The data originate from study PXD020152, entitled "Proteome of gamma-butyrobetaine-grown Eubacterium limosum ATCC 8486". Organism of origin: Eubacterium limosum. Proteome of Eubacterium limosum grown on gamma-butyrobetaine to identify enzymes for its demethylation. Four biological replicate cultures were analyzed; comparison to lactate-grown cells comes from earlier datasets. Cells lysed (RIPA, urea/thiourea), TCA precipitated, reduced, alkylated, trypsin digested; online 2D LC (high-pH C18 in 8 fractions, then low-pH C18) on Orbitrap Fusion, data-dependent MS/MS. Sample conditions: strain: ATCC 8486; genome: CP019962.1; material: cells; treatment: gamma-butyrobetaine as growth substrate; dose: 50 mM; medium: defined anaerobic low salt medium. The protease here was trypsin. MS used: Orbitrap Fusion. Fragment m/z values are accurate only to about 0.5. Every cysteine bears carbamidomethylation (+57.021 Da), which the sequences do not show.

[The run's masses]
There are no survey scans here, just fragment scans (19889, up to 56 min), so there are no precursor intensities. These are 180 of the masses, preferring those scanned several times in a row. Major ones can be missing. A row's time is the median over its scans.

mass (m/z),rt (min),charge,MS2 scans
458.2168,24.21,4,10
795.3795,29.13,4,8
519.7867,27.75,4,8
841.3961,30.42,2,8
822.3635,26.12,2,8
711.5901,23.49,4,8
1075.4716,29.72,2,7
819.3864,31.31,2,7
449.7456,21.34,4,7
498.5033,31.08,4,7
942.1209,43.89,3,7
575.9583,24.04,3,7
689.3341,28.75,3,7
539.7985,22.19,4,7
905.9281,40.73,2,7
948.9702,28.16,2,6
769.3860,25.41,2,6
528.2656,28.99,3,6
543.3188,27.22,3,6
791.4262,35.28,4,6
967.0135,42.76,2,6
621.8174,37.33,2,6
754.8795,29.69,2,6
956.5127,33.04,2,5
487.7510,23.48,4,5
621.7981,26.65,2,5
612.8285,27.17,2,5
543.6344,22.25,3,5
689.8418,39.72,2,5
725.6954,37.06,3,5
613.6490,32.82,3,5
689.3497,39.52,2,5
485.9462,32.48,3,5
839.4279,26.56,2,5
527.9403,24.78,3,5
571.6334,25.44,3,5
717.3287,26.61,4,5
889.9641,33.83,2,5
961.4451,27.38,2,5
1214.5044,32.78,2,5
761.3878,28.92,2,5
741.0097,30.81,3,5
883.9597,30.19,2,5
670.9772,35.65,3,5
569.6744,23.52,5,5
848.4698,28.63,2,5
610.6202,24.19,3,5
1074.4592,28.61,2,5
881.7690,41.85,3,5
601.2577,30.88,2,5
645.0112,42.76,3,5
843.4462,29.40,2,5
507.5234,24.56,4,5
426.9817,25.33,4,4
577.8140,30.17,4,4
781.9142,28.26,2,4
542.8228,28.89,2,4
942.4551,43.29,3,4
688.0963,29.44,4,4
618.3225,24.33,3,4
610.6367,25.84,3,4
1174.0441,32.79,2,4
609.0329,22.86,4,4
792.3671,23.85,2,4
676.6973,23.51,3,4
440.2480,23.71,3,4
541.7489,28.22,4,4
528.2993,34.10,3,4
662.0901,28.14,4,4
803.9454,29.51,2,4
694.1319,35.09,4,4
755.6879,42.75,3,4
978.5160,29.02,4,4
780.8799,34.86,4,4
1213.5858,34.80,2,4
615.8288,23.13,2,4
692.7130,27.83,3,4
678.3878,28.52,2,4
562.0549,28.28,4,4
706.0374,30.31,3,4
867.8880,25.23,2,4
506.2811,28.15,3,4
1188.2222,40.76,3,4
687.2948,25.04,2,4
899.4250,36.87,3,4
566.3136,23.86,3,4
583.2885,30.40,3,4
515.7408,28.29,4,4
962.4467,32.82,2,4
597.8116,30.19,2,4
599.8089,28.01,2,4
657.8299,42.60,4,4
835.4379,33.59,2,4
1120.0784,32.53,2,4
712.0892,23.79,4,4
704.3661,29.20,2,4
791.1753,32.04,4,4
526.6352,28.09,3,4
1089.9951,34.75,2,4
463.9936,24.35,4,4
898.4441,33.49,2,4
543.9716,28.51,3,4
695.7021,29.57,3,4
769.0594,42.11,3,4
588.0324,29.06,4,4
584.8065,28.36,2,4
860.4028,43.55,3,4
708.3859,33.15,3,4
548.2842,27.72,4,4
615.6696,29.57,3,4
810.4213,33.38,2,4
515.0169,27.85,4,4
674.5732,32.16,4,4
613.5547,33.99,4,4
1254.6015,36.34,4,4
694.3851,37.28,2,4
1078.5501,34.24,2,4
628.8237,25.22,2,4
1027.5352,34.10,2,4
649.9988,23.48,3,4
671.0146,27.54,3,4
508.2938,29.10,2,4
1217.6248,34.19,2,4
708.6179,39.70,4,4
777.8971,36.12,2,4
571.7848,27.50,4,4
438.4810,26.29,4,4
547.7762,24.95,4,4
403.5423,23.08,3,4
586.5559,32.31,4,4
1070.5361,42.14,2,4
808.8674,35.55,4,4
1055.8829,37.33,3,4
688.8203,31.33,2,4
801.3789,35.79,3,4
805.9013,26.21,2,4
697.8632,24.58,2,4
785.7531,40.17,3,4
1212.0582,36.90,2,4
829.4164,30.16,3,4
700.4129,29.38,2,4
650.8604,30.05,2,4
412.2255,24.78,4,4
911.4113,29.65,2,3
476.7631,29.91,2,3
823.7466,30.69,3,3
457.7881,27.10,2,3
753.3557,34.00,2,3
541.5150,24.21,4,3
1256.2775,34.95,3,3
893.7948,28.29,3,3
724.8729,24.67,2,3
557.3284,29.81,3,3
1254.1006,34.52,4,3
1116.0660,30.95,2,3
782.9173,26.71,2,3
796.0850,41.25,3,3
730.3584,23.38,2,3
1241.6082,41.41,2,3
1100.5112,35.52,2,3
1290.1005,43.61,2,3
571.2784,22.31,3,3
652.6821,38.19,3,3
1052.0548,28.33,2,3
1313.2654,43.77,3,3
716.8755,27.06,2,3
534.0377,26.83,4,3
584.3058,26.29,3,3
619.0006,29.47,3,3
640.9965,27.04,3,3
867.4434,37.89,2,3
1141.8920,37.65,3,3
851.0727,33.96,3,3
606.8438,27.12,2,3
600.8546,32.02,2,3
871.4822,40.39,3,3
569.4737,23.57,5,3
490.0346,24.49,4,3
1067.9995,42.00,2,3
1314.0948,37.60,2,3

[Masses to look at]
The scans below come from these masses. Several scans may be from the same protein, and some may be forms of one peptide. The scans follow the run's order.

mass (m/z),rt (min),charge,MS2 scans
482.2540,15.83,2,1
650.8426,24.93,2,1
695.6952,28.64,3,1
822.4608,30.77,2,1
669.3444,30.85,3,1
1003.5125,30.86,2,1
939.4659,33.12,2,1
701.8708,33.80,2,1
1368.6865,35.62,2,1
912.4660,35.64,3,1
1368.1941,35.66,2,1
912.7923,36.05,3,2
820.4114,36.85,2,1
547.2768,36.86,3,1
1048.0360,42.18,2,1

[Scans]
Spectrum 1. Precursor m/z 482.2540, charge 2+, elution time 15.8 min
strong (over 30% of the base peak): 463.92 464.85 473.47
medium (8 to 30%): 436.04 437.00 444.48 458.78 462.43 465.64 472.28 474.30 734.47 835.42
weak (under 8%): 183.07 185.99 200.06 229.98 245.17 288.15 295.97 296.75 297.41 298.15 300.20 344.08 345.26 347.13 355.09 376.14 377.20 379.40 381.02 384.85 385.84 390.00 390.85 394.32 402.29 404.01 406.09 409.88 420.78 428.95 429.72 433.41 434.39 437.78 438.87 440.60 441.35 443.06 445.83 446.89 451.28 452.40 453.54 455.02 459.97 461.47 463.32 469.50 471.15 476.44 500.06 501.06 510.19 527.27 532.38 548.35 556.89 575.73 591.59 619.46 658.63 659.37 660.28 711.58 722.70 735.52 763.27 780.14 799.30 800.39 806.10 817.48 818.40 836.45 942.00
Peak identities:
619.46: y5
734.47: y6 +D
835.42: y7 +T
345.26: b3 +KTD
472.28: y4-H2O
800.39: b7-NH3
473.47: prec-H2O 2+
735.52: y6 13C
836.45: y7 13C
Peptide matches:
1. KTDEITEK (confidence 98%)

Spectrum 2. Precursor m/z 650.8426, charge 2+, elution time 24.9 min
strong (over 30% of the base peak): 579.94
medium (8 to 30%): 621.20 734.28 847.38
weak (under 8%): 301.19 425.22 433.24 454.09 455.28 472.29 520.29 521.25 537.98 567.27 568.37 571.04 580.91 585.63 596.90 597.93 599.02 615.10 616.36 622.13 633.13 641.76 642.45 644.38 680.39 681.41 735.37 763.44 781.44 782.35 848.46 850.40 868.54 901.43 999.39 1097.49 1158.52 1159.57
Peak identities:
433.24: y4
520.29: y5 +S
621.20: y6 +T
734.28: y7 +I
847.38: y8 +I
579.94: y11 2+ +PDV
454.09: b5
567.27: b6 +I
680.39: b7 +I
781.44: b8 +T
1097.49: b11 +SND
763.44: b8-H2O
641.76: prec-H2O 2+
455.28: b5 13C
521.25: y5 13C
568.37: b6 13C
622.13: y6 13C
681.41: b7 13C
735.37: y7 13C
782.35: b8 13C
848.46: y8 13C
Peptide matches:
1. AAPDVIITSNDGK (confidence 99%)

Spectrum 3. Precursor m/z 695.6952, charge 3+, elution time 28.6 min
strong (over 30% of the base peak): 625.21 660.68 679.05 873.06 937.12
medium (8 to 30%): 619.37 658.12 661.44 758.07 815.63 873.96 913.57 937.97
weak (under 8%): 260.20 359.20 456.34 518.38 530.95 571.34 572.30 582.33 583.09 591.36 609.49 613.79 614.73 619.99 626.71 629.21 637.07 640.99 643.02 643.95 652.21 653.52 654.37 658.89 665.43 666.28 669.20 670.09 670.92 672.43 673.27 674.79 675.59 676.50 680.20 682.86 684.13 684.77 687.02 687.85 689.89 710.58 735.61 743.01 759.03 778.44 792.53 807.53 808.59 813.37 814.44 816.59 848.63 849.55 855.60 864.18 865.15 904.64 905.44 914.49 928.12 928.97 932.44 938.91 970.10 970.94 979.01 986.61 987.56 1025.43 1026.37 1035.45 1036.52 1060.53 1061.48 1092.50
Peak identities:
260.20: y2 +LK
813.37: y6
1025.43: y8 +PD
591.36: y9 2+ +R
640.99: y10 2+ +V
676.50: y11 2+ +A
758.07: y12 2+ +Y
815.63: y13 2+ +D
873.06: y14 2+ +D
937.12: y15 2+ +K
625.21: y15 3+
986.61: y16 2+ +V
658.12: y16 3+
571.34: b5
530.95: b9 2+
637.07: b11 2+ +PD
913.57: b15 2+
970.10: b16 2+ +L
619.37: y15-H2O 3+ or y15-NH3 3+
572.30: b5 13C
814.44: y6 13C
1026.37: y8 13C
Peptide matches:
1. LVKDDYAVRPDFYNELK (confidence 99%)

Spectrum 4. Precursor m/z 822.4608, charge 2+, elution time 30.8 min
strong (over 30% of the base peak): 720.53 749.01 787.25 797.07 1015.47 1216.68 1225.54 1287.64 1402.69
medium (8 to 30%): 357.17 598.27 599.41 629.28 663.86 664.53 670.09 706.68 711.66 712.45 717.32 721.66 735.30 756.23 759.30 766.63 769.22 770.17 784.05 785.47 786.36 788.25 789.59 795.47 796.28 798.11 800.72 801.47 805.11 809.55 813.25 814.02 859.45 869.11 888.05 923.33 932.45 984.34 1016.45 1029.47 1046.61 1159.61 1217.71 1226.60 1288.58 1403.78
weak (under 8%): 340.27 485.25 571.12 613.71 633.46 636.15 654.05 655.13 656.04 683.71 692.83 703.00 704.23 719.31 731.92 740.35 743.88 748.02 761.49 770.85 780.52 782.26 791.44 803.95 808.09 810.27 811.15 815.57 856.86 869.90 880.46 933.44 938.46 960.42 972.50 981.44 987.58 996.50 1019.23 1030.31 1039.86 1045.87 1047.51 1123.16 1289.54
Peak identities:
629.28: y6
785.47: y7 +R
932.45: y8 +F
1046.61: y9 +N
1159.61: y10 +L
1216.68: y11 +G
1287.64: y12 +A
1402.69: y13 +D
357.17: b3 +LKD
485.25: b5 +AG
598.27: b6 +L
859.45: b8 +NF
1015.47: b9 +R
1225.54: b11 +PI
720.53: b13 2+ +TL
749.01: b14 2+ +G
1029.47: y9-NH3
340.27: b3-NH3
987.58: a9
813.25: prec-H2O 2+
933.44: y8 13C
1016.45: b9 13C
1030.31: y9-NH3 13C
1047.51: y9 13C
1217.71: y11 13C
1226.60: b11 13C
1288.58: y12 13C
1403.78: y13 13C
Peptide matches:
1. LKDAGLNFRPITLGE (confidence 99%)

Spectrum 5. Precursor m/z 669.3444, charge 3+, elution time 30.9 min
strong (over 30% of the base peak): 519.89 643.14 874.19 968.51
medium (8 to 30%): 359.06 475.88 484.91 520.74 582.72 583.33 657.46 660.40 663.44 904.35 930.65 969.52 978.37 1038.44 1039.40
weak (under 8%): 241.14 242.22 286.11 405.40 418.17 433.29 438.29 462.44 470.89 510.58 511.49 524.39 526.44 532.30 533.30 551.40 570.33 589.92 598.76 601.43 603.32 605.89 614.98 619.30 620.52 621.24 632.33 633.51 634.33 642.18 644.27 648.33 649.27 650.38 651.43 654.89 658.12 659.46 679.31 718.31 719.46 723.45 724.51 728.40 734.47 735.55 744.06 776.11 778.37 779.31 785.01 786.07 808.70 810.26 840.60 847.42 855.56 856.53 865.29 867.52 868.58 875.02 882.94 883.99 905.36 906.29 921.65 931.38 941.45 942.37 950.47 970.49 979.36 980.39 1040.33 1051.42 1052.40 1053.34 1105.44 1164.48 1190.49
Peak identities:
778.37: y6
941.45: y7 +Y
1038.44: y8 +P
519.89: y8 2+
570.33: y9 2+ +T
728.40: y13 2+
785.01: y14 2+ +I
882.94: y16 2+ +PV
242.22: b2 +KL
438.29: b4 +PV
551.40: b5 +I
723.45: b7 +GD
867.52: b9 +SG
968.51: b10 +T
484.91: b10 2+
614.98: b12 2+ +PY
679.31: b13 2+ +E
475.88: b10-H2O 2+
930.65: b17 2+ or y17-H2O 2+
663.44: prec-H2O 3+
724.51: b7 13C
779.31: y6 13C
868.58: b9 13C
942.37: y7 13C
969.52: b10 13C
1039.40: y8 13C
Peptide matches:
1. KLPVIGDSGTPYEEELMK (confidence 99%)

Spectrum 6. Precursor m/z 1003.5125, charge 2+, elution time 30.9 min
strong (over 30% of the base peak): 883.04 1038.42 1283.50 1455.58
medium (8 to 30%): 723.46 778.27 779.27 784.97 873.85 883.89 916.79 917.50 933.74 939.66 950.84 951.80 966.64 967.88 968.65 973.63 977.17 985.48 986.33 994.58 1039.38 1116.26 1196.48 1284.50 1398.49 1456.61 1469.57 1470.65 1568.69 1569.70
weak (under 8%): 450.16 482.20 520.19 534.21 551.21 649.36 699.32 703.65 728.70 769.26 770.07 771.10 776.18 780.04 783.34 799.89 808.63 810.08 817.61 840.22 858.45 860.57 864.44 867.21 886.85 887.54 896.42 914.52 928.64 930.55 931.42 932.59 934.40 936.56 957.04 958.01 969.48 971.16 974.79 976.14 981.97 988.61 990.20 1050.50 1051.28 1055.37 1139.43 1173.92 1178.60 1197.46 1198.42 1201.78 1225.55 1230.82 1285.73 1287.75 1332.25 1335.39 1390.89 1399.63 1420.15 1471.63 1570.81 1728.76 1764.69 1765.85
The same neutral mass as scan 5, in a different charge state and at about the same time. Recurring here: that scan's b7, y6, y8, y14 2+ and y16 2+.
Peak identities:
520.19: y4
649.36: y5 +E
778.27: y6 +E
1038.42: y8 +PY
1139.43: y9 +T
1196.48: y10 +G
1283.50: y11 +S
1398.49: y12 +D
1455.58: y13 +G
1568.69: y14 +I
784.97: y14 2+
1764.69: y16 +PV
883.04: y16 2+
939.66: y17 2+ +L
723.46: b7
1728.76: b16
873.85: y16-H2O 2+
1469.57: b14-NH3
994.58: prec-H2O 2+
1039.38: y8 13C
1197.46: y10 13C
1284.50: y11 13C
1399.63: y12 13C
1456.61: y13 13C
1470.65: b14-NH3 13C
1569.70: y14 13C
1765.85: y16 13C
Peptide matches:
1. KLPVIGDSGTPYEEELMK (confidence 99%)

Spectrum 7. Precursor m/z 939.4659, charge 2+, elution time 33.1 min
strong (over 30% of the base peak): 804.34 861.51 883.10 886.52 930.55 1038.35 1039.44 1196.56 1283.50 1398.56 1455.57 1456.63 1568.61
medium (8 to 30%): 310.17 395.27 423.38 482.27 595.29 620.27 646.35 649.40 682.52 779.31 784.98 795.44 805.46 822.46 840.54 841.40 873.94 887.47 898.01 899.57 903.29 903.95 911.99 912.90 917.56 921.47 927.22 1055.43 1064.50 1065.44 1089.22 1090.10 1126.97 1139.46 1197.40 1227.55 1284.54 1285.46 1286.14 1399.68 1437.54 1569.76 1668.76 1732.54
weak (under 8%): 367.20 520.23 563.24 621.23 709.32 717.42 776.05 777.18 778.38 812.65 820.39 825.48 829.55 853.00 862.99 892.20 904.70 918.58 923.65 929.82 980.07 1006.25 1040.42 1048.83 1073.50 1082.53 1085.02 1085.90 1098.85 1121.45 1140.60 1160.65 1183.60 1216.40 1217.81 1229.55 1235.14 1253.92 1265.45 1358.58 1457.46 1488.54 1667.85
Compared with scan 6, the neutral mass is about 128.09 Da lighter. Shared peaks include that scan's y9, y10, y11, y12, y13, y14, y14 2+ and y16 2+. Moved by the same mass: scan 6's b7 to 595.29 (b6 here).
Peak identities:
520.23: y4
649.40: y5 +E
778.38: y6 +E
1038.35: y8 +PY
1139.46: y9 +T
1196.56: y10 +G
1283.50: y11 +S
1398.56: y12 +D
1455.57: y13 +G
1568.61: y14 +I
784.98: y14 2+
1667.85: y15 +V
883.10: y16 2+ +P
310.17: b3 +LPV
423.38: b4 +I
595.29: b6 +GD
840.54: b9 +SGT
1229.55: b12 +PYE
1358.58: b13 +E
1121.45: y9-H2O
1265.45: y11-H2O
1437.54: y13-H2O
873.94: y16-H2O 2+
822.46: b9-H2O
1082.53: b11-H2O
395.27: a4
930.55: prec-H2O 2+
841.40: b9 13C
1039.44: y8 13C
1140.60: y9 13C
1197.40: y10 13C
1284.54: y11 13C
1399.68: y12 13C
1456.63: y13 13C
1569.76: y14 13C
Peptide matches:
1. LPVIGDSGTPYEEELMK (confidence 99%)

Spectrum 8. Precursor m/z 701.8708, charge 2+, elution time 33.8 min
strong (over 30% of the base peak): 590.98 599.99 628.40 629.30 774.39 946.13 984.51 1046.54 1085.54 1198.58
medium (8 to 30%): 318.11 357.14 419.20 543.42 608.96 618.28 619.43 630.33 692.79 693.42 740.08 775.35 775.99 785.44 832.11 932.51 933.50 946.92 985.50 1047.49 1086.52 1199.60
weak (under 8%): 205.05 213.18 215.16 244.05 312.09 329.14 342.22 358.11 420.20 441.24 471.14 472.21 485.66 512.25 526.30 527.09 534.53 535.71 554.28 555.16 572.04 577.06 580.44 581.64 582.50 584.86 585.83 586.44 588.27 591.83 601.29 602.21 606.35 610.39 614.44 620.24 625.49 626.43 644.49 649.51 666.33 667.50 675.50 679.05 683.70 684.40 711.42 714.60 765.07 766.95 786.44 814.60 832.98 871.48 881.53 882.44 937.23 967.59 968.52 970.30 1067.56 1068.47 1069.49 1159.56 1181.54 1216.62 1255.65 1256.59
Compared with scan 4, this peptide measures about 241.18 Da lighter. The peaks in common include scan 4's y6, y7, y8 and y9. Shifted by that mass: that scan's b5 to 244.05 (b3 here), b6 to 357.14 (b4 here), b8 to 618.28 (b6 here), b9 to 774.39 (b7 here), b11 to 984.51 (b9 here).
Peak identities:
205.05: y2 +GE
318.11: y3 +L
419.20: y4 +T
629.30: y6 +PI
785.44: y7 +R
932.51: y8 +F
1046.54: y9 +N
580.44: y10 2+ +L
608.96: y11 2+ +G
644.49: y12 2+ +A
244.05: b3 +DAG
357.14: b4 +L
471.14: b5 +N
618.28: b6 +F
774.39: b7 +R
984.51: b9 +PI
1085.54: b10 +T
543.42: b10 2+
1198.58: b11 +L
1255.65: b12 +G
628.40: b12 2+
601.29: b6-NH3
1067.56: b10-H2O
1068.47: b10-NH3
1181.54: b11-NH3
329.14: a4
599.99: b11 2+ or y11-H2O 2+
692.79: prec-H2O 2+
358.11: b4 13C
420.20: y4 13C
472.21: b5 13C
602.21: b6-NH3 13C
630.33: y6 13C
775.35: b7 13C
786.44: y7 13C
933.50: y8 13C
985.50: b9 13C
1047.49: y9 13C
1069.49: b10-NH3 13C
1086.52: b10 13C
1256.59: b12 13C
Peptide matches:
1. DAGLNFRPITLGE (confidence 99%)

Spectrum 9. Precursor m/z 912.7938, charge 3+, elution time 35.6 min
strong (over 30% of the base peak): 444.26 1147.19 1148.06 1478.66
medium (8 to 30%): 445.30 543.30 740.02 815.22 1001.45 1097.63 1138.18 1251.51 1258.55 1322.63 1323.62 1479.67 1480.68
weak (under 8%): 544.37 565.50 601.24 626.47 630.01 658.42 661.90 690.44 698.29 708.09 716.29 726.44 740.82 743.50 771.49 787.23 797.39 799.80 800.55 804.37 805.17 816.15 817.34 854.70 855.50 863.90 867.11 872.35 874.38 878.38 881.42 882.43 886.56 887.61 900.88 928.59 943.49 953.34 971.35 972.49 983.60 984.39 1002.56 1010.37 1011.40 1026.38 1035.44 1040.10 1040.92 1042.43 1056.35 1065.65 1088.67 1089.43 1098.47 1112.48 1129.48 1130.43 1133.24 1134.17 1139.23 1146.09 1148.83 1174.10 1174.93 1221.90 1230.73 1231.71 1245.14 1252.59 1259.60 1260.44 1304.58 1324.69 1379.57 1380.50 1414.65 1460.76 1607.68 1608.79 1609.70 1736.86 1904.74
Peak identities:
444.26: y4
543.30: y5 +V
658.42: y6 +D
771.49: y7 +L
886.56: y8 +D
1001.45: y9 +N(deam)
1129.48: y10 +Q
1258.55: y11 +E
1414.65: y13 +GV
743.50: y14 2+ +A
799.80: y15 2+ +L
863.90: y16 2+ +Q
1174.10: y22 2+
1230.73: y23 2+ +L
881.42: b8
1010.37: b9 +E
1251.51: b11 +QL
1322.63: b12 +A
661.90: b12 2+
1379.57: b13 +G
690.44: b13 2+
1478.66: b14 +V
740.02: b14 2+
1607.68: b15 +E
804.37: b15 2+
1040.10: b19 2+
1097.63: b20 2+ +D
1147.19: b21 2+ +V
1245.14: b23 2+ +PV
1138.18: b21-H2O 2+
445.30: y4 13C
544.37: y5 13C
887.61: y8 13C
1002.56: y9 13C
1130.43: y10 13C
1252.59: b11 13C
1259.60: y11 13C
1323.62: b12 13C
1380.50: b13 13C
1479.67: b14 13C
1608.79: b15 13C
Peptide matches:
1. YILYDGGVEQLAGVEQN(deam)DLDVPVTK (confidence 95%)

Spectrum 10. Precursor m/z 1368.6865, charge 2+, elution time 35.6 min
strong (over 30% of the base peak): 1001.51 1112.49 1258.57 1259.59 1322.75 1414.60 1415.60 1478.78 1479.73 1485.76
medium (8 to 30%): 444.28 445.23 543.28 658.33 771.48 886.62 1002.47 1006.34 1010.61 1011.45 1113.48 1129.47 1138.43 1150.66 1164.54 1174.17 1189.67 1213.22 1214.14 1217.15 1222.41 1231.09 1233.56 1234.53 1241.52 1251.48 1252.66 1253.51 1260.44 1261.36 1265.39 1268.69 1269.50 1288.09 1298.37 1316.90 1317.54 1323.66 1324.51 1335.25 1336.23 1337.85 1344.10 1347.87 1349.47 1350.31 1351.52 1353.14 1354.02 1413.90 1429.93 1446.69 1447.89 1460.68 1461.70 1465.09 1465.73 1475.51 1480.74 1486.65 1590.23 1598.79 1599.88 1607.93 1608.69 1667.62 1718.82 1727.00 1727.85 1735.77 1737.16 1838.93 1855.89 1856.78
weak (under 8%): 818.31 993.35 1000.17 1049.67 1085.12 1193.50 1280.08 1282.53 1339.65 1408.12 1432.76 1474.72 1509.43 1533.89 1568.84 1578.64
The same neutral mass as scan 9, at another charge and at about the same time. The peaks in common include that scan's y6, y7, y8, y9, y10, y11, y13 and y22 2+.
Peak identities:
444.28: y4
543.28: y5 +V
658.33: y6 +D
771.48: y7 +L
886.62: y8 +D
1001.51: y9 +N(deam)
1129.47: y10 +Q
1258.57: y11 +E
1414.60: y13 +GV
1485.76: y14 +A
1598.79: y15 +L
1727.00: y16 +Q
1855.89: y17 +E
1174.17: y22 2+
1010.61: b9
1138.43: b10 +Q
1251.48: b11 +L
1322.75: b12 +A
1478.78: b14 +GV
1607.93: b15 +E
1735.77: b16 +Q
1339.65: y12-H2O
1838.93: y17-NH3
993.35: b9-NH3
1233.56: b11-H2O
1460.68: b14-H2O
1461.70: b14-NH3
1718.82: b16-NH3
1002.47: y9 13C
1252.66: b11 13C
1259.59: y11 13C
1323.66: b12 13C
1415.60: y13 13C
1479.73: b14 13C
1486.65: y14 13C
1599.88: y15 13C
1727.85: y16 13C
Peptide matches:
1. YILYDGGVEQLAGVEQN(deam)DLDVPVTK (confidence 95%)

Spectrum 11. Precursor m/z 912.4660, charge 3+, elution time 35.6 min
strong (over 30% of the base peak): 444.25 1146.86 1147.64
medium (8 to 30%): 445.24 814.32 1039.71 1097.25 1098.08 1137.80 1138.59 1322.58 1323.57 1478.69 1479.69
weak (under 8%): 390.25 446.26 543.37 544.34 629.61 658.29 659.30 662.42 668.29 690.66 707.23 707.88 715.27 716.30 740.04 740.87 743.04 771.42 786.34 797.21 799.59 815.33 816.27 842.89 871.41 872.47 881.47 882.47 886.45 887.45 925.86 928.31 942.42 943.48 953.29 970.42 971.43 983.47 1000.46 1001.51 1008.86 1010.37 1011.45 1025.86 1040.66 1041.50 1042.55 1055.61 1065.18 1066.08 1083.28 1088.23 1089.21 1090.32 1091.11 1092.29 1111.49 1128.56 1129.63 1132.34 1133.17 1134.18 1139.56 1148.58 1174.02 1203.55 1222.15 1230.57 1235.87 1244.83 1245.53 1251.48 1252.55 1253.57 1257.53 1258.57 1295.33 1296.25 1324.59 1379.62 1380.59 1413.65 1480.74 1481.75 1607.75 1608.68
Relative to scan 10, this peptide measures about 0.98 Da lighter. Recurring here: that scan's b11, b12, b14, b15, y4, y5, y6 and y8.
Peak identities:
444.25: y4
543.37: y5 +V
658.29: y6 +D
886.45: y8 +DL
1000.46: y9 +N
1128.56: y10 +Q
1257.53: y11 +E
1413.65: y13 +GV
743.04: y14 2+ +A
881.47: b8
1010.37: b9 +E
1138.59: b10 +Q
1251.48: b11 +L
1322.58: b12 +A
1379.62: b13 +G
1478.69: b14 +V
1607.75: b15 +E
1039.71: b19 2+
1097.25: b20 2+ +D
1146.86: b21 2+ +V
1137.80: b21-H2O 2+
445.24: y4 13C
659.30: y6 13C
1001.51: y9 13C
1139.56: b10 13C
1252.55: b11 13C
1258.57: y11 13C
1380.59: b13 13C
1479.69: b14 13C
1608.68: b15 13C
Peptide matches:
1. YILYDGGVEQLAGVEQNDLDVPVTK (confidence 99%)

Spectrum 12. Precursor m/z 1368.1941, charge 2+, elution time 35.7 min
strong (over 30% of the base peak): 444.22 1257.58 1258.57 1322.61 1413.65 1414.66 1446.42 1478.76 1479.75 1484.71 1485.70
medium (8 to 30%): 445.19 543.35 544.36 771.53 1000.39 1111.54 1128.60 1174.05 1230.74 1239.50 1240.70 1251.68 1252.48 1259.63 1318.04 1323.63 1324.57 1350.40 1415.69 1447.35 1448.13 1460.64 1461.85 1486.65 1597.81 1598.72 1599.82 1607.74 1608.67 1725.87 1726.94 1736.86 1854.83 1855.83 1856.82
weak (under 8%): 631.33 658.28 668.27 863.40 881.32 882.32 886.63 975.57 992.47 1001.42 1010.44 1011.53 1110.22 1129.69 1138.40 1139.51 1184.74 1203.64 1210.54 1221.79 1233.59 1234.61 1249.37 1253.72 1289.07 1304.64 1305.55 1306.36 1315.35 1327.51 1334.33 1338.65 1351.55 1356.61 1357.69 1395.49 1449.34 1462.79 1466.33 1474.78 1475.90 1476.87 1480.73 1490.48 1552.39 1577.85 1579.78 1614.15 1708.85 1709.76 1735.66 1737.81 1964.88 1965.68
Same neutral mass as scan 11, in a different charge state and at about the same time. The peaks in common include scan 11's b15, y4, y5, y6, y9, y10, y11 and y13.
Peak identities:
444.22: y4
543.35: y5 +V
658.28: y6 +D
771.53: y7 +L
1000.39: y9 +ND
1128.60: y10 +Q
1257.58: y11 +E
1356.61: y12 +V
1413.65: y13 +G
1484.71: y14 +A
1597.81: y15 +L
1725.87: y16 +Q
1854.83: y17 +E
1174.05: y22 2+
668.27: b5
881.32: b8 +GGV
1010.44: b9 +E
1138.40: b10 +Q
1251.68: b11 +L
1322.61: b12 +A
1478.76: b14 +GV
1607.74: b15 +E
1964.88: b18 +QND
1111.54: y10-NH3
1239.50: y11-H2O
1338.65: y12-H2O
1708.85: y16-NH3
992.47: b9-H2O
1233.59: b11-H2O
1234.61: b11-NH3
1304.64: b12-H2O
1460.64: b14-H2O
445.19: y4 13C
1001.42: y9 13C
1011.53: b9 13C
1129.69: y10 13C
1258.57: y11 13C
1323.63: b12 13C
1357.69: y12 13C
1414.66: y13 13C
1479.75: b14 13C
1485.70: y14 13C
1598.72: y15 13C
1709.76: y16-NH3 13C
1726.94: y16 13C
1855.83: y17 13C
Peptide matches:
1. YILYDGGVEQLAGVEQNDLDVPVTK (confidence 99%)

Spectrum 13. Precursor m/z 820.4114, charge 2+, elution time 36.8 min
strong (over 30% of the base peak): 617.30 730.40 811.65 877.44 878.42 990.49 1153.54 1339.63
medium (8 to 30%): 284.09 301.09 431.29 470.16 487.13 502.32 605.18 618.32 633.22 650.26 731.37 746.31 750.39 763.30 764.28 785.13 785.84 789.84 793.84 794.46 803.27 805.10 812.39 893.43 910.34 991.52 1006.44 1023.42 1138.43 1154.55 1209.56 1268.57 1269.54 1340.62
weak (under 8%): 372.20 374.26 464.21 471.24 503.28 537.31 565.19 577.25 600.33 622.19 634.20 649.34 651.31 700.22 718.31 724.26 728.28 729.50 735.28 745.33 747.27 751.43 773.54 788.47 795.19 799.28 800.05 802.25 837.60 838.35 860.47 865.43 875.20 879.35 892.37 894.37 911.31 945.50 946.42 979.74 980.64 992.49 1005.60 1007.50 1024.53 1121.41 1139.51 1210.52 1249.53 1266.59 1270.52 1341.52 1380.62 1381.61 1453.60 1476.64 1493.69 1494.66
Peak identities:
374.26: y3 +NLK
431.29: y4 +G
502.32: y5 +A
617.30: y6 +D
730.40: y7 +L
877.44: y8 +F
990.49: y9 +L
1153.54: y10 +Y
577.25: y10 2+
1268.57: y11 +D
1339.63: y12 +A
1453.60: y13 +N
301.09: b2 +WN
372.20: b3 +A
487.13: b4 +D
650.26: b5 +Y
763.30: b6 +L
910.34: b7 +F
1023.42: b8 +L
1138.43: b9 +D
1209.56: b10 +A
1266.59: b11 +G
1380.62: b12 +N
1493.69: b13 +L
600.33: y6-NH3
860.47: y8-NH3
284.09: b2-NH3
470.16: b4-NH3
633.22: b5-NH3
745.33: b6-H2O
746.31: b6-NH3
892.37: b7-H2O
1006.44: b8-NH3
1121.41: b9-NH3
1249.53: b11-NH3
1476.64: b13-NH3
622.19: a5
735.28: a6
811.65: prec-H2O 2+
471.24: b4-NH3 13C
503.28: y5 13C
618.32: y6 13C
634.20: b5-NH3 13C
651.31: b5 13C
731.37: y7 13C
747.27: b6-NH3 13C
764.28: b6 13C
878.42: y8 13C
911.31: b7 13C
991.52: y9 13C
1007.50: b8-NH3 13C
1024.53: b8 13C
1139.51: b9 13C
1154.55: y10 13C
1210.52: b10 13C
1269.54: y11 13C
1340.62: y12 13C
1381.61: b12 13C
1494.66: b13 13C
Peptide matches:
1. WNADYLFLDAGNLK (confidence 99%)

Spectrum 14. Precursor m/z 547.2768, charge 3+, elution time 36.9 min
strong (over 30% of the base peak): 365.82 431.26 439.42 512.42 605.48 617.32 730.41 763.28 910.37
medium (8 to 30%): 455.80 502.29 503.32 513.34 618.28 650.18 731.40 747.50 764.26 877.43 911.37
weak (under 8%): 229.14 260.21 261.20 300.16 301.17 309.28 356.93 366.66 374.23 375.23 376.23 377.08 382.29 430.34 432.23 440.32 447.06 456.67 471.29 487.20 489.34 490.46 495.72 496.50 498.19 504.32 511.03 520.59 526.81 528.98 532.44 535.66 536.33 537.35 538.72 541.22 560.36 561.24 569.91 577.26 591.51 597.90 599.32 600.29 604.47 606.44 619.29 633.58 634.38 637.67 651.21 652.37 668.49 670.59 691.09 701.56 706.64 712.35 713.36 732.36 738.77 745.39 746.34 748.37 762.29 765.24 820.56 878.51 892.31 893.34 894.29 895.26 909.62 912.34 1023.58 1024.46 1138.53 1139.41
Same neutral mass as scan 13, at another charge and at about the same time. Shared peaks include scan 13's b8, b9, y3, y4, y5, y6, y7 and y8.
Peak identities:
260.21: y2 +LK
374.23: y3 +N
431.26: y4 +G
502.29: y5 +A
617.32: y6 +D
309.28: y6 2+
730.41: y7 +L
365.82: y7 2+
877.43: y8 +F
439.42: y8 2+
487.20: b4
650.18: b5 +Y
763.28: b6 +L
910.37: b7 +F
455.80: b7 2+
1023.58: b8 +L
512.42: b8 2+
1138.53: b9 +D
569.91: b9 2+
605.48: b10 2+ +A
747.50: b13 2+ +GNL
599.32: y6-H2O
746.34: b6-NH3
893.34: b7-NH3
375.23: y3 13C
432.23: y4 13C
503.32: y5 13C
618.28: y6 13C
651.21: b5 13C
731.40: y7 13C
764.26: b6 13C
878.51: y8 13C
894.29: b7-NH3 13C
911.37: b7 13C
1024.46: b8 13C
1139.41: b9 13C
Peptide matches:
1. WNADYLFLDAGNLK (confidence 99%)

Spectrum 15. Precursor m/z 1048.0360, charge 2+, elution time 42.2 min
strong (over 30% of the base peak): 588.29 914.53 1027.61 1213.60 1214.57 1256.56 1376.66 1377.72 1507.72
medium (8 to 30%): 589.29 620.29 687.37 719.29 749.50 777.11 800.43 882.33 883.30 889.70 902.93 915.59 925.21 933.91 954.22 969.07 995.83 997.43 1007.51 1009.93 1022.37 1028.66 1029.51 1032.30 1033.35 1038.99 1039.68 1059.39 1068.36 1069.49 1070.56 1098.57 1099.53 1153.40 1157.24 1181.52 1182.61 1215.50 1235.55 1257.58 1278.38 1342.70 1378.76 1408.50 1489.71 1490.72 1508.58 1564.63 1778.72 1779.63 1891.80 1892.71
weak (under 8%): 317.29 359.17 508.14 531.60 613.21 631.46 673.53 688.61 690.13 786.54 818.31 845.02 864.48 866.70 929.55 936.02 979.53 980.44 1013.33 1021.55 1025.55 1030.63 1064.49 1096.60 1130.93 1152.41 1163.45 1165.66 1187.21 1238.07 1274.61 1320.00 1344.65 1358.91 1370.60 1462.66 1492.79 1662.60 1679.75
Peak identities:
317.29: y3 +LGK
588.29: y6 +GDV
687.37: y7 +V
800.43: y8 +L
914.53: y9 +N
1027.61: y10 +L
1098.57: y11 +A
1213.60: y12 +N(deam)
1376.66: y13 +Y
925.21: y17 2+
719.29: b6
882.33: b7 +Y
997.43: b8 +N(deam)
1068.36: b9 +A
1181.52: b10 +L
1408.50: b12 +NL
1507.72: b13 +V
1564.63: b14 +G
1679.75: b15 +D
1778.72: b16 +V
1891.80: b17 +L
864.48: b7-H2O
980.44: b8-NH3
1163.45: b10-H2O
1489.71: y14 or b13-H2O
1038.99: prec-H2O 2+
589.29: y6 13C
915.59: y9 13C
1028.66: y10 13C
1069.49: b9 13C
1099.53: y11 13C
1214.57: y12 13C
1377.72: y13 13C
1508.58: b13 13C
1779.63: b16 13C
1892.71: b17 13C
Peptide matches:
1. VFDDEIYN(deam)ALNLVGDVLGK (confidence 99%)

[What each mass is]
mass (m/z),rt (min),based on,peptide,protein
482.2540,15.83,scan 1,KTDEITEK,Iron ABC transporter substrate-binding protein (A0ABT5UNB2)
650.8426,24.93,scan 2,AAPDVIITSNDGK,Iron ABC transporter substrate-binding protein (A0ABT5UNB2)
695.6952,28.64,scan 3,LVKDDYAVRPDFYNELK,Iron ABC transporter substrate-binding protein (A0ABT5UNB2)
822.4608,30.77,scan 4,LKDAGLNFRPITLGE,Iron ABC transporter substrate-binding protein (A0ABT5UNB2)
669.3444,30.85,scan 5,KLPVIGDSGTPYEEELMK,Iron ABC transporter substrate-binding protein (A0ABT5UNB2)
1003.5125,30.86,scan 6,KLPVIGDSGTPYEEELMK,Iron ABC transporter substrate-binding protein (A0ABT5UNB2)
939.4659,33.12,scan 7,LPVIGDSGTPYEEELMK,Iron ABC transporter substrate-binding protein (A0ABT5UNB2)
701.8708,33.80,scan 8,DAGLNFRPITLGE,Iron ABC transporter substrate-binding protein (A0ABT5UNB2)
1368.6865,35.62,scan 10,YILYDGGVEQLAGVEQN(deam)DLDVPVTK,Iron ABC transporter substrate-binding protein (A0ABT5UNB2)
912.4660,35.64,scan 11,YILYDGGVEQLAGVEQNDLDVPVTK,Iron ABC transporter substrate-binding protein (A0ABT5UNB2)
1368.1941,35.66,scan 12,YILYDGGVEQLAGVEQNDLDVPVTK,Iron ABC transporter substrate-binding protein (A0ABT5UNB2)
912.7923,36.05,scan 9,YILYDGGVEQLAGVEQN(deam)DLDVPVTK,Iron ABC transporter substrate-binding protein (A0ABT5UNB2)
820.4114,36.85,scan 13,WNADYLFLDAGNLK,Iron ABC transporter substrate-binding protein (A0ABT5UNB2)
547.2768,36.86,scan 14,WNADYLFLDAGNLK,Iron ABC transporter substrate-binding protein (A0ABT5UNB2)
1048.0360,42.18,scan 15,VFDDEIYN(deam)ALNLVGDVLGK,Iron ABC transporter substrate-binding protein (A0ABT5UNB2)

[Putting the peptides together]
- Scans 1, 2, 3, 4, 5, 6, 7, 8, 9, 10, 11, 12, 13, 14 and 15: 10 peptides of Iron ABC transporter substrate-binding protein (PTZ04_09190, A0ABT5UNB2). These scans cover residues 67-91, 103-133, 155-173, 257-287, 334-341 and 351-365 of its 365 residues.